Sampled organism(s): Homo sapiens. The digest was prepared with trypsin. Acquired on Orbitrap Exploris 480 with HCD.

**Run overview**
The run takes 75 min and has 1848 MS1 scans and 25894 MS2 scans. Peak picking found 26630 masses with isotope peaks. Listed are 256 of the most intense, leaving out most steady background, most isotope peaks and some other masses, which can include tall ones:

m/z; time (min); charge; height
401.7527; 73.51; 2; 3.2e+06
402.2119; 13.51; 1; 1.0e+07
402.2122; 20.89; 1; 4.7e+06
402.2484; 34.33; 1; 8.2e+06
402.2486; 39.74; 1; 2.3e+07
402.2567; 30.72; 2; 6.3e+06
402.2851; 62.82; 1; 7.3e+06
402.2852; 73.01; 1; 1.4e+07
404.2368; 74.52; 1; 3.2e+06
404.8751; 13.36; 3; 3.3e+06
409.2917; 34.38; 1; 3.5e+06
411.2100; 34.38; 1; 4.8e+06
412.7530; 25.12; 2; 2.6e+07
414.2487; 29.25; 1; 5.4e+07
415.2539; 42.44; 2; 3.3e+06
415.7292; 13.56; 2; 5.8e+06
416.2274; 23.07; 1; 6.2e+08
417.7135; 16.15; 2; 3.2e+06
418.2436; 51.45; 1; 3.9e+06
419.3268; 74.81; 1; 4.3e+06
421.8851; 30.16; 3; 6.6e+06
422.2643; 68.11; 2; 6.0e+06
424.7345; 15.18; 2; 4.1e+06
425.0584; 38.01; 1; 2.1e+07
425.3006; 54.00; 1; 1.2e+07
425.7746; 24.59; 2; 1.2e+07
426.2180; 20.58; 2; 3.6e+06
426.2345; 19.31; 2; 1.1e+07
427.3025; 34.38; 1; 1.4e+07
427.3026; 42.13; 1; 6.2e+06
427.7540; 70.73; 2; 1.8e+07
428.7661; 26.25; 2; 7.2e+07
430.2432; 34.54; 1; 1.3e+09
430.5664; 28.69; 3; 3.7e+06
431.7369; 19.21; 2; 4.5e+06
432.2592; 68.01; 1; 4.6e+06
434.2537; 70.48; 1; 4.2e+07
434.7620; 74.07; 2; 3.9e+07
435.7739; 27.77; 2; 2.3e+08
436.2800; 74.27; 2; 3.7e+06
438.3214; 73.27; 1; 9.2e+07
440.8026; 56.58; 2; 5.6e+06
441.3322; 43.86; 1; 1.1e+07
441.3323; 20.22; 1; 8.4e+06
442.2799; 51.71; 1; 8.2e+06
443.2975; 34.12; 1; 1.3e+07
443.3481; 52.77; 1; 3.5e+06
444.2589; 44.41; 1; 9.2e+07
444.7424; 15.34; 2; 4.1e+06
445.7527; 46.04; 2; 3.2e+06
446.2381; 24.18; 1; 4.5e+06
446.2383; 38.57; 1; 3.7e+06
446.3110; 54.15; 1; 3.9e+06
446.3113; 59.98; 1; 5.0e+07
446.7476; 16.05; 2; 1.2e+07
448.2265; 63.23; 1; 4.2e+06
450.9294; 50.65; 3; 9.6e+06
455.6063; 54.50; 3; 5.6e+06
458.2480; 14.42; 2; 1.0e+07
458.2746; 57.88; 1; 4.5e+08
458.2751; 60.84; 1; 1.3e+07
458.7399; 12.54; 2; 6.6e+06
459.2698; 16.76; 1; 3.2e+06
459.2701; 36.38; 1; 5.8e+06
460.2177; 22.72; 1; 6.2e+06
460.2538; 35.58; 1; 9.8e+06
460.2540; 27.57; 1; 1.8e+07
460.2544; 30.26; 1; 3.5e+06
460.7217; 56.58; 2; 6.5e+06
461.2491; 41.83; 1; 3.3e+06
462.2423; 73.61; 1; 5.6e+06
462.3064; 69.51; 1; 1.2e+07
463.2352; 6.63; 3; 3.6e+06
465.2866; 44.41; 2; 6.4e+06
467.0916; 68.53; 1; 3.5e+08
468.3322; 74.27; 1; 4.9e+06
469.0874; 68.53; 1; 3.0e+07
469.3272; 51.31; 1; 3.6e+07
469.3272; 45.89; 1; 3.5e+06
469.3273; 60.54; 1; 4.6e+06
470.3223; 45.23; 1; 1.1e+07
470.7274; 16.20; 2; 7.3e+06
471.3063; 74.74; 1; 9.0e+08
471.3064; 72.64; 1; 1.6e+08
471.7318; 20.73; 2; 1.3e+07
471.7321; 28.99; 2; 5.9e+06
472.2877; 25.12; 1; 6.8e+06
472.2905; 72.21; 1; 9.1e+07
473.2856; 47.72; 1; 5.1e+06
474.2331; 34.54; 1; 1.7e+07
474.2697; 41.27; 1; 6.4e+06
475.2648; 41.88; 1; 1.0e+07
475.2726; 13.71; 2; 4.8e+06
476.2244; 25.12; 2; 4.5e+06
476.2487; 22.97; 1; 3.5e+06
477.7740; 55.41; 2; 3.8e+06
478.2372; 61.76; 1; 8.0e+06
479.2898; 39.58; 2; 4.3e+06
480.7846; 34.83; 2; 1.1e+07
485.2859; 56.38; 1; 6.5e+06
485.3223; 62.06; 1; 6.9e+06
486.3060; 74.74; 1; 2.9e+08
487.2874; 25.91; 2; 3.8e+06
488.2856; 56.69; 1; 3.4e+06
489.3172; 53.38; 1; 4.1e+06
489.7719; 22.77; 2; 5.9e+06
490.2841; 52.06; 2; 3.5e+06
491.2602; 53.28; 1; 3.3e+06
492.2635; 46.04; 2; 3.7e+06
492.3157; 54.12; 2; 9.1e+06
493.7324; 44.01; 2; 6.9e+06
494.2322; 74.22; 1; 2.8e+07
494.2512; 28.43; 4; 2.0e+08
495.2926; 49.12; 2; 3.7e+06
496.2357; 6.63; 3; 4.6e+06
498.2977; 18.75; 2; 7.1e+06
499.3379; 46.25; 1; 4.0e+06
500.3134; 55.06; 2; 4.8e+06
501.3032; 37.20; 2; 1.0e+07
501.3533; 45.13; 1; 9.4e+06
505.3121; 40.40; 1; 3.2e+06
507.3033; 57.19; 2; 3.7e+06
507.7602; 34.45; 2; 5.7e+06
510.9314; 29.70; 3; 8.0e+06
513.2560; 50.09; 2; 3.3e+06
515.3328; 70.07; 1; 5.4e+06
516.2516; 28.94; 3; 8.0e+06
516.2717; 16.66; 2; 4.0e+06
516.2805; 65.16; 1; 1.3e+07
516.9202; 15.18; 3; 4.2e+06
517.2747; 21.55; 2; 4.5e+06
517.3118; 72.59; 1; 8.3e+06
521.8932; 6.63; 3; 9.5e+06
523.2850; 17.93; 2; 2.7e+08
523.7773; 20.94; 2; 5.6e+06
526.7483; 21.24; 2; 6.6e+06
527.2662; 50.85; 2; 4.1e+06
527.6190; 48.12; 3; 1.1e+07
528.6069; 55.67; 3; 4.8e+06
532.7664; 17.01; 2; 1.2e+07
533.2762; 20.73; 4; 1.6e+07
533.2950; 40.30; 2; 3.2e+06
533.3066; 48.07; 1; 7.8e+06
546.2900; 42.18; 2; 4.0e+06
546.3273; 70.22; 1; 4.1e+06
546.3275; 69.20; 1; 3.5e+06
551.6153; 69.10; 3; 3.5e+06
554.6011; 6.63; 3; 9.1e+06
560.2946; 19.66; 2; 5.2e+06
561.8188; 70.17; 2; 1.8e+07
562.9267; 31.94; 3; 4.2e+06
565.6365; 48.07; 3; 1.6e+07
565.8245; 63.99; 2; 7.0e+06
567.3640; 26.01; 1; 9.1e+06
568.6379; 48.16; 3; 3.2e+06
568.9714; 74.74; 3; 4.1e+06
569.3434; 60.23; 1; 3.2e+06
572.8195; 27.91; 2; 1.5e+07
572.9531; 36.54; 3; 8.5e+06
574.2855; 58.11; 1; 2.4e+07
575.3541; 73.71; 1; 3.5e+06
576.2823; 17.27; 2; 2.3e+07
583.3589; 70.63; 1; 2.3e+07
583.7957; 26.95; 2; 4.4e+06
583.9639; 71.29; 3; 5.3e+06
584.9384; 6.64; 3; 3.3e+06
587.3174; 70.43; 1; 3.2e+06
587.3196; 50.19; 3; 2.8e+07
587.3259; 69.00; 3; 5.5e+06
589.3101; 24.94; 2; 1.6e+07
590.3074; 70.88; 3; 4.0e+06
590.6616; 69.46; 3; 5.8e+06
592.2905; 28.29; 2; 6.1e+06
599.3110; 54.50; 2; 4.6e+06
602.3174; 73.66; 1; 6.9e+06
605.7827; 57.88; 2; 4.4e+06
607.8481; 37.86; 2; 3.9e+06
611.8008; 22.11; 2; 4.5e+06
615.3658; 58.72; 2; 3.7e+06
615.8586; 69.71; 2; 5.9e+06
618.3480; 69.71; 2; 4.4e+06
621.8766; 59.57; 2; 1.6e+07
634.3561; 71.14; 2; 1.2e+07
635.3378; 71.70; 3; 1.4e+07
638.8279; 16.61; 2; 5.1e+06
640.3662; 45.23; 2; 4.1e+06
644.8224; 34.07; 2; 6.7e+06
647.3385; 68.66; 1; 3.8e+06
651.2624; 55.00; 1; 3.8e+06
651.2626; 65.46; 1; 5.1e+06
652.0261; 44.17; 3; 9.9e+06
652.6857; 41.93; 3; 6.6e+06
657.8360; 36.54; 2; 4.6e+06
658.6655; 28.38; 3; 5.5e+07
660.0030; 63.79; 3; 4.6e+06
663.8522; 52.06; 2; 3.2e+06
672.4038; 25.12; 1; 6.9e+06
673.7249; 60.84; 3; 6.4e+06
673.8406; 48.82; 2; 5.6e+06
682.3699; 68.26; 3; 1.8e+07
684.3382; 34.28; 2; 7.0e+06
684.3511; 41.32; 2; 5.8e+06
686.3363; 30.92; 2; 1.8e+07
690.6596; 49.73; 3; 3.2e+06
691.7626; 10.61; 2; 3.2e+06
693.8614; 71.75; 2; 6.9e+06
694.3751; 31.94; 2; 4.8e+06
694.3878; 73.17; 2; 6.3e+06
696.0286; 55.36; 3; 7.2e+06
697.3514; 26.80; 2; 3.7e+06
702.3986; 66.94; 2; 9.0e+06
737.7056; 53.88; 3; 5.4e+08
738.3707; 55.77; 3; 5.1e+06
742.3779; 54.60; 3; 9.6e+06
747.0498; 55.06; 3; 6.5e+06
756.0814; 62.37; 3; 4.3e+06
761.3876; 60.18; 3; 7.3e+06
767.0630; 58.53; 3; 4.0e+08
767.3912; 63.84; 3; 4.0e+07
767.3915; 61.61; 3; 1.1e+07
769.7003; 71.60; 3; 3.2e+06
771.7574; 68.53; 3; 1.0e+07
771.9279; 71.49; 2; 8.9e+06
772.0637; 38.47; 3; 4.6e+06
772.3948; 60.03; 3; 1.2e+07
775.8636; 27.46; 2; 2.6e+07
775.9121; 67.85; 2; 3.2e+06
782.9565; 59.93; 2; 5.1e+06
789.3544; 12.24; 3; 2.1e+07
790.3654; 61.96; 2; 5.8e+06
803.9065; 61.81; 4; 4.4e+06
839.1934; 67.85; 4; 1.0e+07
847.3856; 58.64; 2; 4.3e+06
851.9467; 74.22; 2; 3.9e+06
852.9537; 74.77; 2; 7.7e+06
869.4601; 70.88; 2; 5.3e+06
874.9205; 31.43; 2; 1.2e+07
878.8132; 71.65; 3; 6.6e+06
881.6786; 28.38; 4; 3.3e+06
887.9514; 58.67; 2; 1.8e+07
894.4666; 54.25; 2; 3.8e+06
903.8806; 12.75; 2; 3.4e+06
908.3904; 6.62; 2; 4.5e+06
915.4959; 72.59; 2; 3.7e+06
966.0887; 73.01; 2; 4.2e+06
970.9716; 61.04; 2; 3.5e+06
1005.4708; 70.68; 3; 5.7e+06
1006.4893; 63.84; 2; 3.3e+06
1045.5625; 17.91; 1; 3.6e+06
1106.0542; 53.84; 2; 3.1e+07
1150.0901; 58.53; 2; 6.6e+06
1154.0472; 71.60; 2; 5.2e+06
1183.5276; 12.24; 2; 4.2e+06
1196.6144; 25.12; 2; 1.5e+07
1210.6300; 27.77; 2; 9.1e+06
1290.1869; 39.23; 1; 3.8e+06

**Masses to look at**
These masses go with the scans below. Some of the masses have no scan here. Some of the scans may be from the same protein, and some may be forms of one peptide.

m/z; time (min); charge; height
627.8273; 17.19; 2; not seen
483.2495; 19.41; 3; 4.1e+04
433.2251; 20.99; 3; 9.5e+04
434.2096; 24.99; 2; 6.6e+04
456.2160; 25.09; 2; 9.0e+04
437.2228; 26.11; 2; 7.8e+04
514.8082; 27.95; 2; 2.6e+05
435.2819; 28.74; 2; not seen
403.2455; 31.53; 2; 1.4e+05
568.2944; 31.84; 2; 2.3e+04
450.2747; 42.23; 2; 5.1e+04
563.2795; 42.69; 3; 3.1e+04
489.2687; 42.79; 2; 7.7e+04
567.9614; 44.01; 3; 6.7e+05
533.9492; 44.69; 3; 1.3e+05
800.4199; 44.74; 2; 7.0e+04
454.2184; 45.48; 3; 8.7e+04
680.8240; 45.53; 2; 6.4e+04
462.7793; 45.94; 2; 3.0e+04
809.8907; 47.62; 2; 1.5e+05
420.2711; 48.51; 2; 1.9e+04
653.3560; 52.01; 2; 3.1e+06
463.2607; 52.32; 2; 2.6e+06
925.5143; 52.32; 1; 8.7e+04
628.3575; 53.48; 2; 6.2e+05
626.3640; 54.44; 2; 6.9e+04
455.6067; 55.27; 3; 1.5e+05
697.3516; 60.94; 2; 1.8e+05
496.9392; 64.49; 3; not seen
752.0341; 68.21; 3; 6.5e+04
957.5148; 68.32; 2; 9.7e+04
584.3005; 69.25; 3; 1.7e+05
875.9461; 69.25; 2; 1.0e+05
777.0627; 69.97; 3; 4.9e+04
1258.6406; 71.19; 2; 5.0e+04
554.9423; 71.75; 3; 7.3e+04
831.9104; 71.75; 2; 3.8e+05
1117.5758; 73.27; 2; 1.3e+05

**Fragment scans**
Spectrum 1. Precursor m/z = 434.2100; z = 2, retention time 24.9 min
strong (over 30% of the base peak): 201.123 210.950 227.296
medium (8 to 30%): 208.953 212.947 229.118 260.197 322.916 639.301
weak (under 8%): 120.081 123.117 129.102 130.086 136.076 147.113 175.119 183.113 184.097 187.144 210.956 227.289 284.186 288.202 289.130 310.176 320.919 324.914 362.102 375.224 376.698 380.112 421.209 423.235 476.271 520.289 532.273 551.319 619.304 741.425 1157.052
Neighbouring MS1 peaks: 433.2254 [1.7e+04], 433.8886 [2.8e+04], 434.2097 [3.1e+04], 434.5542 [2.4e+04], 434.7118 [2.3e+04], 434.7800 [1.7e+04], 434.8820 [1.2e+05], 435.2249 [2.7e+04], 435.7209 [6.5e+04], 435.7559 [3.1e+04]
Marked peaks: 147.113 y1 +K, 260.197 y2 +L, 375.224 y3 +D, 476.271 y4 +T, 639.301 y5 +M[Dioxidation], 376.698 y6^2 +L, 229.118 b2 +DL, 129.102 y1-18, 130.086 y1-17, 201.123 a2, 362.102 internal M[Dioxidation]TD-18, 380.112 internal M[Dioxidation]TD
ID: DLM[Dioxidation]TDLK [good]

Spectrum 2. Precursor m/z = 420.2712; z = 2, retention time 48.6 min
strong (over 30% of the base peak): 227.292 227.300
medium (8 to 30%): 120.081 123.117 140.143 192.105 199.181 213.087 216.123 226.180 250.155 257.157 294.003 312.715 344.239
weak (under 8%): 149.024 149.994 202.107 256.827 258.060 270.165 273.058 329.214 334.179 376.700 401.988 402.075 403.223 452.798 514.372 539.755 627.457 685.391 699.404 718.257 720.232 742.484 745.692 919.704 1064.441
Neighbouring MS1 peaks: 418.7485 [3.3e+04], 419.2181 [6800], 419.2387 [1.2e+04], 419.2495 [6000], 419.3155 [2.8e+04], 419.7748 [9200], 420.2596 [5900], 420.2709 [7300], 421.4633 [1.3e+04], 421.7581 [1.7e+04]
Marked peaks: 514.372 y4, 627.457 y5 +I, 742.484 y6 +D, 213.087 b2 +PD
ID: PDILILR [tentative]

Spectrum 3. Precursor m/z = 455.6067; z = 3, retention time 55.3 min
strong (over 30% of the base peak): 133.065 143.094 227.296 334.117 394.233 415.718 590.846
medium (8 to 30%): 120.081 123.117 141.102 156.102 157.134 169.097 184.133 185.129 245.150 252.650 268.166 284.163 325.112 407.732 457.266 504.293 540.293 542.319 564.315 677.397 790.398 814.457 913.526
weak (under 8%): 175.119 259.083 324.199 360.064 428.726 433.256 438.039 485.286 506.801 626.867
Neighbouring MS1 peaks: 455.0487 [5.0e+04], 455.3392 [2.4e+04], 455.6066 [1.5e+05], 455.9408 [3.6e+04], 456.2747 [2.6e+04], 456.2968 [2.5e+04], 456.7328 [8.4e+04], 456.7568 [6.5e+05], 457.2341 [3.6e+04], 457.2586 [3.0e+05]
Marked peaks: 175.119 y1 +R, 564.315 y4 +ELF, 677.397 y5 +I, 814.457 y6 +H, 407.732 y6^2, 913.526 y7 +V, 457.266 y7^2, 506.801 y8^2 +V, 542.319 y9^2 +A, 590.846 y10^2 +P, 394.233 y10^3, 185.129 b2 +IA, 157.134 a2, 268.166 internal PAV, 504.293 internal PAVVH, 120.081 imm F
ID: IAPAVVHIELFR [firm]

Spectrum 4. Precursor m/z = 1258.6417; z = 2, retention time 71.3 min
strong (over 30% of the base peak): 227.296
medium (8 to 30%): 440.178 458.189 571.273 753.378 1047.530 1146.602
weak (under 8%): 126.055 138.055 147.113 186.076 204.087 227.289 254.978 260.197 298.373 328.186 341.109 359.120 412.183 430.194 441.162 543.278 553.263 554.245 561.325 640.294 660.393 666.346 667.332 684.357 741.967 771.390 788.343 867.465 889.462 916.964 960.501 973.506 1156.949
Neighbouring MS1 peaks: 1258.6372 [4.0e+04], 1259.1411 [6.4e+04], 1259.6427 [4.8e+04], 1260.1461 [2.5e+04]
Marked peaks: 147.113 y1 +K, 260.197 y2 +I, 561.325 y5 +SDV, 660.393 y6 +V, 889.462 y8 +ND, 960.501 y9 +A, 1047.530 y10 +S, 1146.602 y11 +V, 916.964 y18^2, 973.506 y19^2 +I, 359.120 b3 +END, 458.189 b4 +V, 571.273 b5 +I, 684.357 b6 +I, 771.390 b7 +S, 341.109 b3-18, 440.178 b4-18, 441.162 b4-17, 553.263 b5-18, 554.245 b5-17, 666.346 b6-18, 667.332 b6-17, 753.378 b7-18, 430.194 a4, 543.278 a5, 328.186 internal DVI
ID: ENDVIISIN[Deamidated]GQSVVSANDVSDVIK [fair]; alternatively ENDVIISINGQ[Deamidated]SVVSANDVSDVIK [speculative]

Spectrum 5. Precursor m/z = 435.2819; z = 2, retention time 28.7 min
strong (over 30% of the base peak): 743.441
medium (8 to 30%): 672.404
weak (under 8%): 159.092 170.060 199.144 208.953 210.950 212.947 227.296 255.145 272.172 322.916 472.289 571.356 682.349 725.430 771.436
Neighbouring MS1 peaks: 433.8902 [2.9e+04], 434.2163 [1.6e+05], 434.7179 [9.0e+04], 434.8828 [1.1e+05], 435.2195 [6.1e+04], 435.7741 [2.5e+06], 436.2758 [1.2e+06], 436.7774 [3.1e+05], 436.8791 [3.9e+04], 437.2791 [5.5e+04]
Marked peaks: 272.172 y2 +PR, 472.289 y4 +SI, 255.145 y2-17
ID: KGVISIPR [tentative]

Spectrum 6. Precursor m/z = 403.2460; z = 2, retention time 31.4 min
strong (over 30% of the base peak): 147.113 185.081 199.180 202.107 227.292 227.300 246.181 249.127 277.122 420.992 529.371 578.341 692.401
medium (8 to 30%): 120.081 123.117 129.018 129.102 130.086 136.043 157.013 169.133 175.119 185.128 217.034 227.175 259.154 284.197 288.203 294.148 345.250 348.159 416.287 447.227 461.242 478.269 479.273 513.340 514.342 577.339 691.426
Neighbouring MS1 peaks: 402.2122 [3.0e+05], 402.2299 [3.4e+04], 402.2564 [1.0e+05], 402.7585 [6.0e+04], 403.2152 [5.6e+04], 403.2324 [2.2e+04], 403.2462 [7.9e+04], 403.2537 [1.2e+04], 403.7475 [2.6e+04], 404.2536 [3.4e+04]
Marked peaks: 147.113 y1 +K, 246.181 y2 +V, 345.250 y3 +V, 416.287 y4 +A, 529.371 y5 +L, 692.401 y6 +M[Dioxidation], 277.122 b2 +LM[Dioxidation], 461.242 b4 +LA, 129.102 y1-18, 130.086 y1-17, 249.127 a2, 284.197 internal LAV, 348.159 internal M[Dioxidation]LA, 447.227 internal M[Dioxidation]LAV
ID: LM[Dioxidation]LAVVK [good]

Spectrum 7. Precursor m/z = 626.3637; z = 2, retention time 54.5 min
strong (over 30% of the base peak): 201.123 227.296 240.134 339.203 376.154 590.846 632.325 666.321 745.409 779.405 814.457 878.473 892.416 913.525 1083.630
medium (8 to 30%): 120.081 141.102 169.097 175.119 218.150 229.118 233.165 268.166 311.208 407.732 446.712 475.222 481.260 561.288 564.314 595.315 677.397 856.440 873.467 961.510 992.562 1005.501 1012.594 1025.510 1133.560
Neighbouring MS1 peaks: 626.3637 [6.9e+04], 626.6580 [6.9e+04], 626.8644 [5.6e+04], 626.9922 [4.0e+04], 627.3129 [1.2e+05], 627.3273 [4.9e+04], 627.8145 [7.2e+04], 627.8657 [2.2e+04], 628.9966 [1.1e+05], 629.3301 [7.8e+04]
Against scan 3, the neutral mass is about 113.09 Da lighter. Recurring here: that scan's y1, y4, y5, y6, y6^2, y7 and y10^2.
Marked peaks: 175.119 y1 +R, 564.314 y4 +ELF, 677.397 y5 +I, 814.457 y6 +H, 407.732 y6^2, 913.525 y7 +V, 1012.594 y8 +V, 1083.630 y9 +A, 590.846 y10^2 +P, 169.097 b2 +AP, 240.134 b3 +A, 339.203 b4 +V, 141.102 a2, 311.208 a4, 268.166 internal PAV, 120.081 imm F
ID: APAVVHIELFR [firm]

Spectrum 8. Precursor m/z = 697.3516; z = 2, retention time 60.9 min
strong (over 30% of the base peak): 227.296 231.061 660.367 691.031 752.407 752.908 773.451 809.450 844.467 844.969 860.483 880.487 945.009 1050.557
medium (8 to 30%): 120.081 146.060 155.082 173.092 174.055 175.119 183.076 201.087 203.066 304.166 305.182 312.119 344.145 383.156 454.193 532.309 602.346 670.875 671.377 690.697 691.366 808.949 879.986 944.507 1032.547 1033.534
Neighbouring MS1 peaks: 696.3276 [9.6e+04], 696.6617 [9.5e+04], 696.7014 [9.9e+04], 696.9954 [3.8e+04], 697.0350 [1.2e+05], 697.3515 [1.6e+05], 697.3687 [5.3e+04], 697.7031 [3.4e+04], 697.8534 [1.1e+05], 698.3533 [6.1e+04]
Marked peaks: 305.182 y3 +GTK, 532.309 y5 +NL, 660.367 y6 +Q, 773.451 y7 +I, 860.483 y8 +S, 1050.557 y9 +W[Trp->Kynurenin], 231.061 b2 +DD, 344.145 b3 +L, 1032.547 y9-18, 1033.534 y9-17, 203.066 a2
ID: DDLW[Trp->Kynurenin]SIQNLGTK [good]

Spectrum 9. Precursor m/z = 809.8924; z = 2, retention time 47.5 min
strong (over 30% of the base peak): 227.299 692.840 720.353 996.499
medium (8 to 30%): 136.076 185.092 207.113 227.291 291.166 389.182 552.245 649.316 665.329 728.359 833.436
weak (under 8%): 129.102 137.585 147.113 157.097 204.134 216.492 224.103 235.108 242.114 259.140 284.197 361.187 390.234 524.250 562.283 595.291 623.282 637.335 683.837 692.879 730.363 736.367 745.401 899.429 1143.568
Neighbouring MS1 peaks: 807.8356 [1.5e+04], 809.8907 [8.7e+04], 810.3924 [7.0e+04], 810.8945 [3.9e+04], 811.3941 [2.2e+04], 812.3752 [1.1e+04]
Marked peaks: 147.113 y1 +K, 204.134 y2 +G, 291.166 y3 +S, 390.234 y4 +V, 562.283 y6 +GD, 649.316 y7 +S, 720.353 y8 +A, 833.436 y9 +I, 996.499 y10 +Y, 1143.568 y11 +F, 692.840 y14^2 +PSG, 728.359 y15^2 +A, 235.108 b2 +YA, 623.282 b6, 899.429 b8 +YI, 129.102 y1-18, 683.837 y14-18^2, 207.113 a2, 595.291 a6, 157.097 internal PS-28, 185.092 internal PS, 224.103 internal PSG-18, 242.114 internal PSG, 389.182 internal PSGF, 552.245 internal PSGFY, 665.329 internal PSGFYI, 136.076 imm Y
ID: YAPSGFYIASGDVSGK [firm]

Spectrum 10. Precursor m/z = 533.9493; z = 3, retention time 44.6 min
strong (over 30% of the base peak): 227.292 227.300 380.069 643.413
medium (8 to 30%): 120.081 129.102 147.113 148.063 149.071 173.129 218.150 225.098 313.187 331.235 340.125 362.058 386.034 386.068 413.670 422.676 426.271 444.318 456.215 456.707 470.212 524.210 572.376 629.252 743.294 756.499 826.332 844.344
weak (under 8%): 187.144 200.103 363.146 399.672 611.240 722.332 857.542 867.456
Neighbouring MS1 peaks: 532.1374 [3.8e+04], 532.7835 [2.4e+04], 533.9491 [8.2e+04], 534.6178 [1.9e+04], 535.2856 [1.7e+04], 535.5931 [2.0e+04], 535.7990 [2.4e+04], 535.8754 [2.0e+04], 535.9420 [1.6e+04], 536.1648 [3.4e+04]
Marked peaks: 147.113 y1 +K, 218.150 y2 +A, 331.235 y3 +L, 444.318 y4 +L, 572.376 y5 +Q, 643.413 y6 +A, 756.499 y7 +L, 857.542 y8 +T, 225.098 b2 +SH, 340.125 b3 +D, 629.252 b6 +TTS, 743.294 b7 +N, 844.344 b8 +T, 422.676 b8^2, 129.102 y1-18, 524.210 b5-18, 611.240 b6-18, 363.146 b7-18^2, 826.332 b8-18, 413.670 b8-18^2, 470.212 b9-18^2, 200.103 internal AQ, 313.187 internal LAQ, 426.271 internal LAQL
ID: SHDTTSNTLAQLLAK [firm]

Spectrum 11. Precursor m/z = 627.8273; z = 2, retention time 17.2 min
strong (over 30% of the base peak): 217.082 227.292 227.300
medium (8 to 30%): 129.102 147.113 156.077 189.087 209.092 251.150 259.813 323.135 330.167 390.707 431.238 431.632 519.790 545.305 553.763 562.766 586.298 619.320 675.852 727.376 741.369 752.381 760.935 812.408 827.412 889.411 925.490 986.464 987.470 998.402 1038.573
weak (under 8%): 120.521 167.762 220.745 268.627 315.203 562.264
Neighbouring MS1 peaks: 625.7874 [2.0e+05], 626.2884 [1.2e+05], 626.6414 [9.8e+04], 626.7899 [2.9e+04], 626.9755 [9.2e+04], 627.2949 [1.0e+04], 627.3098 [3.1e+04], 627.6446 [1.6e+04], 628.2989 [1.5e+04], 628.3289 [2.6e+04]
Marked peaks: 147.113 y1 +K, 315.203 y3 +PA, 741.369 y6 +HW[Oxidation]S, 812.408 y7 +A, 925.490 y8 +L, 1038.573 y9 +I, 519.790 y9^2, 217.082 b2 +SE, 330.167 b3 +I, 129.102 y1-18, 586.298 y5-18, 189.087 a2, 619.320 precursor-17^2
ID: SEILAHW[Oxidation]SPAK [fair]

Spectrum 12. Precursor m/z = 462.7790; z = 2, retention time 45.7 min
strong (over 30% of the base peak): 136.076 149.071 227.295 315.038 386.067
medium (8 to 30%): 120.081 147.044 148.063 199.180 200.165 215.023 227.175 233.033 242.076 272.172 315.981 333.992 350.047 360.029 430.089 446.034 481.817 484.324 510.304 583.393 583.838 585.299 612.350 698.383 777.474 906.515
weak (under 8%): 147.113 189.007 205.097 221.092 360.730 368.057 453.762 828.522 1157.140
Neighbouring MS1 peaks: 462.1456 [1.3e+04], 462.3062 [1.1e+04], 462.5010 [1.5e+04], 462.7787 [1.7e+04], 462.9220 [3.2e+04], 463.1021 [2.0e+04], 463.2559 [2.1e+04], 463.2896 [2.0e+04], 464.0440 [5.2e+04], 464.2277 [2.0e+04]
Marked peaks: 585.299 y6, 698.383 y7 +I, 227.175 b2 +IL, 199.180 a2
ID: ILISLATGH [tentative]

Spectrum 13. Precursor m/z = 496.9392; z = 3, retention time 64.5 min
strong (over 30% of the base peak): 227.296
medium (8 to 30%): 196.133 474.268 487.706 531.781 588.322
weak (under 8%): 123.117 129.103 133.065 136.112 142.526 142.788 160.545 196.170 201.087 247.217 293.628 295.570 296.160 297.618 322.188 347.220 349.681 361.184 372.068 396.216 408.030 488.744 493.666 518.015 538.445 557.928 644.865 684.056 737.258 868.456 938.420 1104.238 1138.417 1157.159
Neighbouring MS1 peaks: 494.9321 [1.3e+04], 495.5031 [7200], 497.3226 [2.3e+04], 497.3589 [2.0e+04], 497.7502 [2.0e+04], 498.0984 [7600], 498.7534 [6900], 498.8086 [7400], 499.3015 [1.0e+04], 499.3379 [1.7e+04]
Marked peaks: 361.184 y6^2, 474.268 y8^2 +II, 531.781 y9^2 +D, 588.322 y10^2 +L, 644.865 y11^2 +I, 201.087 b2 +EA, 296.160 b3-18
ID: EAILDIITSRSN[Deamidated]R [speculative]

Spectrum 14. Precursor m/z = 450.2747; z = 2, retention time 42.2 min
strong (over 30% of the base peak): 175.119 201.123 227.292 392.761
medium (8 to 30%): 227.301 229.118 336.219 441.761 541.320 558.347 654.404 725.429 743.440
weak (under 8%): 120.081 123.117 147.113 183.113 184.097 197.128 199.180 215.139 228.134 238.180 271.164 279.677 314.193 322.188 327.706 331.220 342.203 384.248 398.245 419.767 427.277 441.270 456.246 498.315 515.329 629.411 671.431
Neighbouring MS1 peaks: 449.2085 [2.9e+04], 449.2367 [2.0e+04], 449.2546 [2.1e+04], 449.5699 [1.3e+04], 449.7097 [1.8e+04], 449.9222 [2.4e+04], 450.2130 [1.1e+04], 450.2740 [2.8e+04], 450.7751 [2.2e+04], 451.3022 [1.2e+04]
Marked peaks: 175.119 y1 +R, 331.220 y2 +R, 558.347 y4 +NI, 279.677 y4^2, 671.431 y5 +L, 336.219 y5^2, 392.761 y6^2 +L, 229.118 b2 +DL, 342.203 b3 +L, 456.246 b4 +N, 725.429 b6 +IR, 314.193 y2-17, 427.277 y3-17, 541.320 y4-17, 271.164 y4-17^2, 654.404 y5-17, 327.706 y5-17^2, 384.248 y6-17^2, 201.123 a2, 441.270 precursor-18^2, 441.761 precursor-17^2, 228.134 internal LN
ID: DLLNIRR [firm]

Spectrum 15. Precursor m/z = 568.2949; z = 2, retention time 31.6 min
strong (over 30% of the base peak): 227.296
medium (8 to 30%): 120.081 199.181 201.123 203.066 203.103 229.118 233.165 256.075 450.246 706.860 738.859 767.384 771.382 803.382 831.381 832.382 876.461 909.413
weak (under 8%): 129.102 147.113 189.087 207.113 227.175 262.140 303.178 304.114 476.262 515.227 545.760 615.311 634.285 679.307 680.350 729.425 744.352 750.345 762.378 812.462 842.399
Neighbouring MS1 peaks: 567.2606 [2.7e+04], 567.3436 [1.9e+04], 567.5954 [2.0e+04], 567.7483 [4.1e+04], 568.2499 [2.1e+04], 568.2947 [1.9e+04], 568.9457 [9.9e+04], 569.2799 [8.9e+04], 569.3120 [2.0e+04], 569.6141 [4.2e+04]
Marked peaks: 147.113 y1 +K, 262.140 y2 +N[Deamidated], 634.285 y5 +M[Oxidation]PQ, 909.413 y7 +FQ, 227.175 b2 +LI, 129.102 y1-18, 199.181 a2, 120.081 imm F
ID: LIFQM[Oxidation]PQN[Deamidated]K [tentative]; alternatively LIFQMP[Oxidation]QN[Deamidated]K [speculative]

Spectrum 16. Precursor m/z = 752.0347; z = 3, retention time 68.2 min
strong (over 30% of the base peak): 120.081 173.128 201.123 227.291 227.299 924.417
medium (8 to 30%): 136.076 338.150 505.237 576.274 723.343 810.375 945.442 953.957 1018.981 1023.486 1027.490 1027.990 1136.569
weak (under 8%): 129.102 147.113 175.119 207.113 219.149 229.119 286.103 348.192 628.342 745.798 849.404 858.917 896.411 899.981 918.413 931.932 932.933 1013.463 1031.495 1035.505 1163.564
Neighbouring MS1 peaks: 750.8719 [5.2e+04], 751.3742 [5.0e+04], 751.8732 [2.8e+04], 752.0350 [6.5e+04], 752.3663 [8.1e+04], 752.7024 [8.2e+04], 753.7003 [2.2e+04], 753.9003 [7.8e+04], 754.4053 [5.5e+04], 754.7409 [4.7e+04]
Marked peaks: 175.119 y1 +R, 505.237 y4 +DNT, 576.274 y5 +A, 723.343 y6 +F, 810.375 y7 +S, 924.417 y8 +N, 1023.486 y9 +V, 1136.569 y10 +L, 858.917 y15^2, 953.957 y16^2 +W[Trp->Kynurenin], 1027.490 y17^2 +F, 201.123 b2 +SL, 348.192 b3 +F, 945.442 y16-17^2, 1018.981 y17-17^2, 1031.495 b18-18^2, 173.128 a2, 338.150 internal FW[Trp->Kynurenin], 120.081 imm F, 1027.990 y17^2+i
ID: SLFW[Trp->Kynurenin]ENSHLLVNSFADNTR [good]

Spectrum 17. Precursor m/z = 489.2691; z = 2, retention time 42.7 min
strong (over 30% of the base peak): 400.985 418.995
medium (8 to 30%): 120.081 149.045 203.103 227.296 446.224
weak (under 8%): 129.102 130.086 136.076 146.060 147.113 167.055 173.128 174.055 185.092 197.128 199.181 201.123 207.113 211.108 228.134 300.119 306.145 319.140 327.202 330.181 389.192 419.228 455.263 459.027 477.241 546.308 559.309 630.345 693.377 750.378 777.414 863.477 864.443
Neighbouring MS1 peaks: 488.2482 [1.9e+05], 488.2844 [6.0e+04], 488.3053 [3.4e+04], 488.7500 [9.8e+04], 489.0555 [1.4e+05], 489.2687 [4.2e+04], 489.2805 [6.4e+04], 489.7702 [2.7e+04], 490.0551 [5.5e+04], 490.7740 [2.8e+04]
Marked peaks: 147.113 y1 +K, 446.224 y4 +PSD, 559.309 y5 +I, 630.345 y6 +A, 777.414 y7 +F, 864.443 y8 +S, 201.123 b2 +IS, 419.228 b4 +FA, 129.102 y1-18, 130.086 y1-17, 330.181 b3-18, 173.128 a2, 120.081 imm F
ID: ISFAIPSDK [firm]

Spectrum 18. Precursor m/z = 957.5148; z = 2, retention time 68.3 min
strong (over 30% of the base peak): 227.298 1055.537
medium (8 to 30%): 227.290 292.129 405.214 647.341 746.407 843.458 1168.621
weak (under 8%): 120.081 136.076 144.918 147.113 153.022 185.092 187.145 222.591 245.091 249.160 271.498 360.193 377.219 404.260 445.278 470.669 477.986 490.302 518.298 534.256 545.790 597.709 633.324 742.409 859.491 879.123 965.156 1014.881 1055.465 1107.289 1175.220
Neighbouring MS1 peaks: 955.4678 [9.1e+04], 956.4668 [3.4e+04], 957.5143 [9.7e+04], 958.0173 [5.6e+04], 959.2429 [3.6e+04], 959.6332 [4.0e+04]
Marked peaks: 147.113 y1 +K, 445.278 y5, 742.409 y8 +PAE, 843.458 y9 +T, 1055.537 y11 +PD, 1168.621 y12 +I, 292.129 b3 +GAY, 405.214 b4 +I, 518.298 b5 +I, 647.341 b6 +E, 746.407 b7 +V, 859.491 b8 +I, 377.219 a4, 490.302 a5, 136.076 imm Y
ID: GAYIIEVIPDTPAEAGGLK [firm]

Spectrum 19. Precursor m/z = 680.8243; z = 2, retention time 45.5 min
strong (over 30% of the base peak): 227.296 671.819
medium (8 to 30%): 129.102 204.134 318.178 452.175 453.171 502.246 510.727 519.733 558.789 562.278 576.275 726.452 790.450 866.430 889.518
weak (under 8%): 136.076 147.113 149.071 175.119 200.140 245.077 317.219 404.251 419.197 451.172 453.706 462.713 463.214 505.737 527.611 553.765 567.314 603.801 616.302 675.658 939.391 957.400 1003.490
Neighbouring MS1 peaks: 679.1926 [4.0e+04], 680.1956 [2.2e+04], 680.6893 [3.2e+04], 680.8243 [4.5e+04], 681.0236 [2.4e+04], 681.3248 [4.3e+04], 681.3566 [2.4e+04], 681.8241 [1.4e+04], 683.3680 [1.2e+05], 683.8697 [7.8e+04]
Marked peaks: 147.113 y1 +K, 204.134 y2 +G, 317.219 y3 +L, 404.251 y4 +S, 866.430 y8, 1003.490 y9 +H, 502.246 y9^2, 558.789 y10^2 +L, 616.302 y11^2 +D, 245.077 b2 +ED, 957.400 b8, 129.102 y1-18, 939.391 b8-18, 671.819 precursor-18^2
ID: EDLHDM[Dioxidation]LASLGK [good]

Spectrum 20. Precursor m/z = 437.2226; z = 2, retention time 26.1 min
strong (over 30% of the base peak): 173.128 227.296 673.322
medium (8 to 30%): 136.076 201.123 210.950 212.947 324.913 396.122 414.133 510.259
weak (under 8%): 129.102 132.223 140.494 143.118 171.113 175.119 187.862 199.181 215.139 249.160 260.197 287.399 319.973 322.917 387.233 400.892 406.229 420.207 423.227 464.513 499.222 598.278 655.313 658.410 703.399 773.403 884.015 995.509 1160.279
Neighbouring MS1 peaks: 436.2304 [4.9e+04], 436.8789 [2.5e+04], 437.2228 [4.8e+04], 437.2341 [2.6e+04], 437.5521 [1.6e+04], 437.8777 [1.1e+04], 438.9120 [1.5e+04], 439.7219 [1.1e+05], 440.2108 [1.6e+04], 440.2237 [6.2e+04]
Marked peaks: 260.197 y2 +IK, 423.227 y3 +M[Dioxidation], 510.259 y4 +S, 673.322 y5 +Y, 201.123 b2 +SL, 129.102 y1-18, 655.313 y5-18, 173.128 a2, 396.122 internal YSM[Dioxidation]-18, 414.133 internal YSM[Dioxidation], 136.076 imm Y
ID: SLYSM[Dioxidation]IK [good]

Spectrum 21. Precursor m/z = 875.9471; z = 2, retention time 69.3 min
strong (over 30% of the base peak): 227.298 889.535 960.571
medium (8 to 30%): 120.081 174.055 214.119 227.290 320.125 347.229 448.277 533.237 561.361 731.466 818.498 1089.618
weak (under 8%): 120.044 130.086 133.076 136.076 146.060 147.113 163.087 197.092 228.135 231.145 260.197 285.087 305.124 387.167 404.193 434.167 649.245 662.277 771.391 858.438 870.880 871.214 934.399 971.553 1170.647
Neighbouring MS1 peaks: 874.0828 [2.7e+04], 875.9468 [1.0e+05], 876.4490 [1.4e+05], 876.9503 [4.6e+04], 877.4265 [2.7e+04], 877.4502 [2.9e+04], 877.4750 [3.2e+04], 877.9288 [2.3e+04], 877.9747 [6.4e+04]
Marked peaks: 147.113 y1 +K, 260.197 y2 +L, 347.229 y3 +S, 448.277 y4 +T, 561.361 y5 +L, 731.466 y7 +GL, 818.498 y8 +S, 889.535 y9 +A, 960.571 y10 +A, 1089.618 y11 +E, 214.119 b2 +VN, 404.193 b3 +W[Trp->Kynurenin], 533.237 b4 +E, 662.277 b5 +E, 130.086 y1-17, 197.092 b2-17, 387.167 b3-17, 305.124 internal NW[Trp->Kynurenin], 320.125 internal W[Trp->Kynurenin]E, 434.167 internal NW[Trp->Kynurenin]E
ID: VNW[Trp->Kynurenin]EEEAASGLLTSLK [good]

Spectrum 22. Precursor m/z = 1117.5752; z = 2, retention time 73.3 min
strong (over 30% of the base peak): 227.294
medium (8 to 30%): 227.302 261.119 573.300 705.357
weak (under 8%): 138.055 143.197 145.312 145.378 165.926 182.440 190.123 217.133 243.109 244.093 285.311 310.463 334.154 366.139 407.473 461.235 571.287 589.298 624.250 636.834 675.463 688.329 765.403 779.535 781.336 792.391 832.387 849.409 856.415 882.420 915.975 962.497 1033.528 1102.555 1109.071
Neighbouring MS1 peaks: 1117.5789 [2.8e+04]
Marked peaks: 261.119 y2 +QN, 461.235 y4 +SL, 705.357 y6 +PF, 792.391 y7 +S, 849.409 y8 +G, 962.497 y9 +I, 1033.528 y10 +A, 573.300 b5, 856.415 b8 +PGE, 1102.555 b10 +FV, 636.834 b12^2 +VA, 765.403 b15^2 +IGS, 243.109 y2-18, 244.093 y2-17, 688.329 y6-17, 832.387 y8-17, 1109.071 precursor-17^2
ID: SSELRPGEFVVAIGSPFSLQN [firm]

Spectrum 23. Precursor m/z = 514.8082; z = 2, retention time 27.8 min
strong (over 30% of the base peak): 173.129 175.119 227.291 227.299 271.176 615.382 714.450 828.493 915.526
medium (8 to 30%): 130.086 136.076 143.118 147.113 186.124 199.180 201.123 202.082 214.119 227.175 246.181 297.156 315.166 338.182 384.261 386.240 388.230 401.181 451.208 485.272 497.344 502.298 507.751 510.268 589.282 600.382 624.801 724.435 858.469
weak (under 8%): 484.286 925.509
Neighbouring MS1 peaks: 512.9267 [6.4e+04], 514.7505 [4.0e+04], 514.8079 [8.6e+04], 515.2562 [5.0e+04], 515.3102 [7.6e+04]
Marked peaks: 147.113 y1 +K, 246.181 y2 +V, 502.298 y4 +QQ, 615.382 y5 +L, 714.450 y6 +V, 828.493 y7 +N, 915.526 y8 +S, 201.123 b2 +LS, 315.166 b3 +N, 130.086 y1-17, 484.286 y4-18, 485.272 y4-17, 297.156 b3-18, 173.129 a2, 186.124 internal NV-28, 202.082 internal SN, 214.119 internal NV
ID: LSNVLQQVK [firm]

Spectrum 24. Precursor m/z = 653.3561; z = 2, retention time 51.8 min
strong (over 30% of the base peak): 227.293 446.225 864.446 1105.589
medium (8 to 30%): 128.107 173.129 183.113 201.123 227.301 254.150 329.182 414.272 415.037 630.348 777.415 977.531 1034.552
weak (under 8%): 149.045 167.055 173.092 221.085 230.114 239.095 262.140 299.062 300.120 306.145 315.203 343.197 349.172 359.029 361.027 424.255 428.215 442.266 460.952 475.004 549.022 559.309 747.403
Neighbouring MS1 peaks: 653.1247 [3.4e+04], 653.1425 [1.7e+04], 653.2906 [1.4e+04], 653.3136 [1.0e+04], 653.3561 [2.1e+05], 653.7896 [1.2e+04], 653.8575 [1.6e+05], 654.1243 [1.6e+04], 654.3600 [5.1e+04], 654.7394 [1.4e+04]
Against scan 17, the neutral mass is about 328.17 Da heavier. Shared peaks include that scan's y4, y5, y6, y7 and y8. Moved by the same mass: that scan's b4 to 747.403 (b8 here).
Marked peaks: 262.140 y2 +DK, 349.172 y3 +S, 446.225 y4 +P, 559.309 y5 +I, 630.348 y6 +A, 777.415 y7 +F, 864.446 y8 +S, 977.531 y9 +I, 1034.552 y10 +G, 1105.589 y11 +A, 201.123 b2 +VT, 329.182 b4 +AG, 442.266 b5 +I, 747.403 b8 +SFA, 428.215 y4-18, 183.113 b2-18, 254.150 b3-18, 424.255 b5-18, 173.129 a2, 414.272 a5, 173.092 internal TA, 230.114 internal TAG, 300.120 internal PSD, 306.145 internal SFA, 343.197 internal TAGI
ID: VTAGISFAIPSDK [firm]

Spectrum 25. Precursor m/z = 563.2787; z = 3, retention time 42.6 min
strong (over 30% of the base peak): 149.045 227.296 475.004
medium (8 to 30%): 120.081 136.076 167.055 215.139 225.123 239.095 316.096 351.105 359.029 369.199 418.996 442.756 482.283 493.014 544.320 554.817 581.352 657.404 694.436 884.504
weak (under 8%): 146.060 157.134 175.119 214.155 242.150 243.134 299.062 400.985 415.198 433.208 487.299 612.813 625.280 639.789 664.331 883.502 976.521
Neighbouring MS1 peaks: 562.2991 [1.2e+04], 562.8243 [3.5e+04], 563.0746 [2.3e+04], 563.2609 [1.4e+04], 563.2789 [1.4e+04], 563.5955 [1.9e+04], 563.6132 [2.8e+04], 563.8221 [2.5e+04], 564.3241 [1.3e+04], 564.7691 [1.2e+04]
Marked peaks: 175.119 y1 +R, 487.299 y4 +QAL, 544.320 y5 +G, 657.404 y6 +L, 976.521 y8 +W[Trp->Kynurenin]E, 612.813 y10-17^2, 316.096 b3-18
ID: EGM[Oxidation]LQHW[Trp->Kynurenin]ELGQALR [tentative]

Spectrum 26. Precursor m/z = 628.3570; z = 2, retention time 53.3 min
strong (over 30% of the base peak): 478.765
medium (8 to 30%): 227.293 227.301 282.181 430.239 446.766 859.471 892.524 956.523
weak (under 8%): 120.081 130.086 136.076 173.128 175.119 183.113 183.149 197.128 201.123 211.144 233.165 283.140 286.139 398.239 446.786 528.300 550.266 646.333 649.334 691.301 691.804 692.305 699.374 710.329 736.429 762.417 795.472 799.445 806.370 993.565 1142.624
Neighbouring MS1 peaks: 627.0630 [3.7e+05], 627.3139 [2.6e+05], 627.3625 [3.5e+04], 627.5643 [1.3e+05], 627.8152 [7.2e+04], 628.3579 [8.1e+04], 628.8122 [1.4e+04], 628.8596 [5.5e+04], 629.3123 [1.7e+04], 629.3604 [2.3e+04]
Marked peaks: 175.119 y1 +R, 550.266 y4 +EVM[Oxidation], 649.334 y5 +V, 762.417 y6 +L, 859.471 y7 +P, 430.239 y7^2, 956.523 y8 +P, 478.765 y8^2, 528.300 y9^2 +V, 1142.624 y10 +S, 201.123 b2 +LS, 795.472 y7-64, 398.239 y7-64^2, 892.524 y8-64, 446.766 y8-64^2, 183.113 b2-18, 282.181 b3-18, 173.128 a2, 183.149 internal PL-28, 197.128 internal VP, 211.144 internal PL
ID: LSVPPLVEVM[Oxidation]R [firm]

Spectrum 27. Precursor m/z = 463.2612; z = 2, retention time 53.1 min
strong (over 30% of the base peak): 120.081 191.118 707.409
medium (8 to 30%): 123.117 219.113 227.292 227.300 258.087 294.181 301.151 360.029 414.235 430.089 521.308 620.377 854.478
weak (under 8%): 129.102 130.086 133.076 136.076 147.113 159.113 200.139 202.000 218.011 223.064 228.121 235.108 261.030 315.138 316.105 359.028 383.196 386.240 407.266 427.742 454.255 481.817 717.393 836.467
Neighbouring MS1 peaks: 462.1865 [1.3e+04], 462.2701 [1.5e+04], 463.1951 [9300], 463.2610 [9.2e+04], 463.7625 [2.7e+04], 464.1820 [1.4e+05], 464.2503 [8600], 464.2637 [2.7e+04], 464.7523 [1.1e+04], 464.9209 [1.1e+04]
Marked peaks: 147.113 y1 +K, 294.181 y2 +F, 407.266 y3 +I, 521.308 y4 +N, 620.377 y5 +V, 707.409 y6 +S, 854.478 y7 +F, 427.742 y7^2, 219.113 b2 +AF, 129.102 y1-18, 130.086 y1-17, 836.467 y7-18, 191.118 a2, 454.255 precursor-18^2, 235.108 internal FS, 301.151 internal SVN, 414.235 internal SVNI, 120.081 imm F
ID: AFSVNIFK [firm]

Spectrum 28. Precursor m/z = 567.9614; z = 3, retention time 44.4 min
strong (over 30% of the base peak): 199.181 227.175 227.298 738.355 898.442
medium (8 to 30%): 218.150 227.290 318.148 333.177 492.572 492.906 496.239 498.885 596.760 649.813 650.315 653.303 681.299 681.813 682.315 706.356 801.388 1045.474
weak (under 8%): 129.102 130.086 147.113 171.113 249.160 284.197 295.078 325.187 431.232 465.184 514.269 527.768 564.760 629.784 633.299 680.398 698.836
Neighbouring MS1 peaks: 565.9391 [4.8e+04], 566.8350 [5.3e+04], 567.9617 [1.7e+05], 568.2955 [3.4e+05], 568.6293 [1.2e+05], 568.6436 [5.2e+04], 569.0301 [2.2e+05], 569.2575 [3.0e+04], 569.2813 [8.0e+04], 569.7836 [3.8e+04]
Marked peaks: 147.113 y1 +K, 218.150 y2 +A, 333.177 y3 +D, 496.239 y4 +Y, 633.299 y5 +H, 801.388 y7 +PA, 898.442 y8 +P, 1045.474 y9 +M[Oxidation], 596.760 y10^2 +M[Oxidation], 653.303 y11^2 +L, 681.813 y12^2 +G, 738.355 y13^2 +L, 492.572 y13^3, 227.175 b2 +LI, 129.102 y1-18, 130.086 y1-17, 564.760 y10-64^2, 649.813 y12-64^2, 706.356 y13-64^2, 199.181 a2, 171.113 internal LG, 284.197 internal ILG, 295.078 internal M[Oxidation]M[Oxidation], 318.148 internal GLM[Oxidation], 431.232 internal LGLM[Oxidation], 465.184 internal GLM[Oxidation]M[Oxidation], 681.299 internal PPAHYD, 492.906 y13^3+i, 650.315 y12-64^2+i, 682.315 y12^2+i
ID: LILGLM[Oxidation]M[Oxidation]PPAHYDAK [firm]

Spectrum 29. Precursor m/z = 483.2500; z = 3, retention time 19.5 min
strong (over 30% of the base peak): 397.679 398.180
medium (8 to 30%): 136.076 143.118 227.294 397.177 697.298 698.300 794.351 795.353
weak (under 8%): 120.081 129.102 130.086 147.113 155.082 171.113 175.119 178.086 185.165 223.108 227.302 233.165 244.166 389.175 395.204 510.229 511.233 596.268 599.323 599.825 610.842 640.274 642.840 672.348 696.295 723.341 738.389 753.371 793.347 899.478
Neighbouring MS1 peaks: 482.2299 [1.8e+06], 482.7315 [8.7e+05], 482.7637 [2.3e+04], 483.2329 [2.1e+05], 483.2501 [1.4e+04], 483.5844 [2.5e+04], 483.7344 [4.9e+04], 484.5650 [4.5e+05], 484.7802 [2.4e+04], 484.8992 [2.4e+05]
Marked peaks: 147.113 y1 +K, 672.348 y5, 899.478 y7 +VQ, 599.323 y10^2 +ALN, 642.840 y11^2 +S, 129.102 y1-18, 130.086 y1-17, 610.842 y11-64^2, 223.108 a2, 136.076 imm Y, 599.825 y10^2+i
ID: YSALNVQHQM[Oxidation]LK [good]
Likely also present: GIPGEDGYR/2 at m/z 482.23, with 171.113 b2, 175.119 y1, 395.204 y3, 510.229 y4, 696.295 y6, 793.347 y7

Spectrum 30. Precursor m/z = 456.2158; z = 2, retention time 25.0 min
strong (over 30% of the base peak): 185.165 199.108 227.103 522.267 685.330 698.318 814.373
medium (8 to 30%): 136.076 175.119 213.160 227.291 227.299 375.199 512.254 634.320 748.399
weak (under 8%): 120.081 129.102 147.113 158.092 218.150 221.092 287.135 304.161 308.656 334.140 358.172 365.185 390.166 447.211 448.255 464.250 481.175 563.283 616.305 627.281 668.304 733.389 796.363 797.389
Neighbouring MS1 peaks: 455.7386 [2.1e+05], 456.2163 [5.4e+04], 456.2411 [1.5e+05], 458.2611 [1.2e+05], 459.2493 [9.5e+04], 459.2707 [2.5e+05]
Marked peaks: 175.119 y1 +R, 304.161 y2 +E, 375.199 y3 +A, 522.267 y4 +F, 685.330 y5 +Y, 814.373 y6 +E, 227.103 b2 +PE, 390.166 b3 +Y, 158.092 y1-17, 287.135 y2-17, 358.172 y3-17, 668.304 y5-17, 796.363 y6-18, 199.108 a2, 447.211 precursor-18^2, 120.081 imm F, 136.076 imm Y
ID: PEYFAER [firm]

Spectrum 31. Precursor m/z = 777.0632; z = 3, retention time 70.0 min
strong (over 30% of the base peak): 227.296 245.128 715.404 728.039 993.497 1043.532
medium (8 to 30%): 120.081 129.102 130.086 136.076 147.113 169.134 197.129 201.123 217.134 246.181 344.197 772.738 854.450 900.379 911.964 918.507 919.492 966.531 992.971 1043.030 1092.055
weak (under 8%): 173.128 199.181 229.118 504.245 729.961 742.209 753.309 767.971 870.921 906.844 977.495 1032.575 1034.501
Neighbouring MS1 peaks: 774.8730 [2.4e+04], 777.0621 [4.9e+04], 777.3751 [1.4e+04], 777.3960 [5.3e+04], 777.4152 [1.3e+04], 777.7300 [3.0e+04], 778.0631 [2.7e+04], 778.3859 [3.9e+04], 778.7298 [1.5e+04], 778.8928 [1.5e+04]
Marked peaks: 147.113 y1 +K, 246.181 y2 +V, 173.128 y3^2 +V, 715.404 y14^2, 854.450 y16^2 +YD, 911.964 y17^2 +D, 993.497 y18^2 +Y, 1043.030 y19^2 +V, 728.039 y20^3 +P, 245.128 b2 +FP, 344.197 b3 +V, 900.379 b7, 992.971 b18^2, 129.102 y1-18, 130.086 y1-17, 217.134 a2, 169.134 internal PV-28, 197.129 internal PV, 201.123 internal SL, 753.309 internal PVYDYD, 120.081 imm F, 136.076 imm Y, 1043.532 y19^2+i
ID: FPVYDYDPSSLRDALSASVVK [good]

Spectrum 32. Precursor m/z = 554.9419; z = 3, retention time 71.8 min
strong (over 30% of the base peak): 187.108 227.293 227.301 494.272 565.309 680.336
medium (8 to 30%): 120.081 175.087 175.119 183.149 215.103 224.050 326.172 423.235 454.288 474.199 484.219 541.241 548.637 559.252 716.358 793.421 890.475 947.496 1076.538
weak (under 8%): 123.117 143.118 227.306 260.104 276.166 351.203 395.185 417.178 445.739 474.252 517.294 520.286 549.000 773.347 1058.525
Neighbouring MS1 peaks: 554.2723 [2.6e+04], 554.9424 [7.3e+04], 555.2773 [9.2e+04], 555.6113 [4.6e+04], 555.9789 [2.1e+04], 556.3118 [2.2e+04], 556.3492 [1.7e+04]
Marked peaks: 175.119 y1 +R, 276.166 y2 +T, 423.235 y3 +F, 494.272 y4 +A, 565.309 y5 +A, 680.336 y6 +D, 793.421 y7 +I, 890.475 y8 +P, 445.739 y8^2, 947.496 y9 +G, 474.252 y9^2, 1076.538 y10 +E, 215.103 b2 +DV, 417.178 b3 +W[Oxidation], 474.199 b4 +G, 773.347 b7 +IEG, 1058.525 y10-18, 187.108 a2, 260.104 internal W[Oxidation]G, 326.172 internal PID, 120.081 imm F
ID: DVW[Oxidation]GIEGPIDAAFTR [good]

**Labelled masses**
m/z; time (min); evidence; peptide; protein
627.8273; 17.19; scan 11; SEILAHW[Oxidation]SPAK (uncertain); APOB, if the peptide is right
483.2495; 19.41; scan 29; YSALNVQHQM[Oxidation]LK; GOLIM4
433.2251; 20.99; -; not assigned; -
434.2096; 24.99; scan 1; DLM[Dioxidation]TDLK; ANXA6
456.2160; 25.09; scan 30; PEYFAER; ANXA6
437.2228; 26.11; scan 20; SLYSM[Dioxidation]IK; ANXA6 (or a close relative)
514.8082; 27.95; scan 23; LSNVLQQVK; APOB
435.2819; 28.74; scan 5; KGVISIPR (uncertain); APOB, if the peptide is right
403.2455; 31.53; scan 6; LM[Dioxidation]LAVVK; ANXA6
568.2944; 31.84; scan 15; LIFQM[Oxidation]PQN[Deamidated]K (uncertain); IQGAP1 (or a close relative), if the peptide is right
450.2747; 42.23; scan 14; DLLNIRR; ANXA6
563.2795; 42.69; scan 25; EGM[Oxidation]LQHW[Trp->Kynurenin]ELGQALR (only a guess); ACP2, if the peptide is right
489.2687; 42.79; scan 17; ISFAIPSDK; HTRA1
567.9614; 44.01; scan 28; LILGLM[Oxidation]M[Oxidation]PPAHYDAK; ANXA6
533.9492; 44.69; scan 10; SHDTTSNTLAQLLAK; CAVIN3
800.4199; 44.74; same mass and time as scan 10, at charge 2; SHDTTSNTLAQLLAK; CAVIN3
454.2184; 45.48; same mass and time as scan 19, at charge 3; EDLHDM[Dioxidation]LASLGK; MYL9 (or a close relative)
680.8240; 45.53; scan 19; EDLHDM[Dioxidation]LASLGK; MYL9 (or a close relative)
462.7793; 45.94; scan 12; ILISLATGH (only a guess); ANXA6, if the peptide is right
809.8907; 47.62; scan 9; YAPSGFYIASGDVSGK; WDR1
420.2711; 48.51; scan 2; PDILILR (uncertain); GPC4 (or a close relative), if the peptide is right
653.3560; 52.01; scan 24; VTAGISFAIPSDK; HTRA1
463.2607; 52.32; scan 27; AFSVNIFK; LAMP1
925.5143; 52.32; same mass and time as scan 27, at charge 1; AFSVNIFK; LAMP1
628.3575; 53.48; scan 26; LSVPPLVEVM[Oxidation]R; BCAM
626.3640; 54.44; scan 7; APAVVHIELFR; HTRA1
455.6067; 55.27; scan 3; IAPAVVHIELFR; HTRA1
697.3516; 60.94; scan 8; DDLW[Trp->Kynurenin]SIQNLGTK; ITGB3
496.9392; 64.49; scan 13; EAILDIITSRSN[Deamidated]R (only a guess); ANXA6, if the peptide is right
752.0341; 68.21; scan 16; SLFW[Trp->Kynurenin]ENSHLLVNSFADNTR; BST1
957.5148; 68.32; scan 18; GAYIIEVIPDTPAEAGGLK; HTRA1
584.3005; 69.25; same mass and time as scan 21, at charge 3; VNW[Trp->Kynurenin]EEEAASGLLTSLK; APOB
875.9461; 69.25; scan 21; VNW[Trp->Kynurenin]EEEAASGLLTSLK; APOB
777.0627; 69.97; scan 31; FPVYDYDPSSLRDALSASVVK; SPP2
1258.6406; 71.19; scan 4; ENDVIISIN[Deamidated]GQSVVSANDVSDVIK (site uncertain); HTRA1
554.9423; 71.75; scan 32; DVW[Oxidation]GIEGPIDAAFTR; VTN
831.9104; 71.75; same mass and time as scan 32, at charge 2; DVW[Oxidation]GIEGPIDAAFTR; VTN
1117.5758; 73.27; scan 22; SSELRPGEFVVAIGSPFSLQN; HTRA1

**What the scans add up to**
- Scans 1, 6, 14, 20, 28 and 30: 6 peptides of Annexin A6 (ANXA6, P08133). These scans cover residues 241-247, 253-259, 300-306, 412-418, 428-442 and 633-639 of its 673 residues. 1 of the peptides could also come from a close relative. Scans 12 and 13 may belong here too.
- Scans 3, 4, 7, 17, 18, 22 and 24: 7 peptides of Serine protease HTRA1 (HTRA1, Q92743). These scans cover residues 179-190, 270-290, 347-359 and 411-453 of its 480 residues.
- Scans 21 and 23: 2 peptides of Apolipoprotein B-100 (APOB, P04114). These scans cover residues 2377-2385 and 4056-4071 of its 4563 residues. Scans 5 and 11 may belong here too.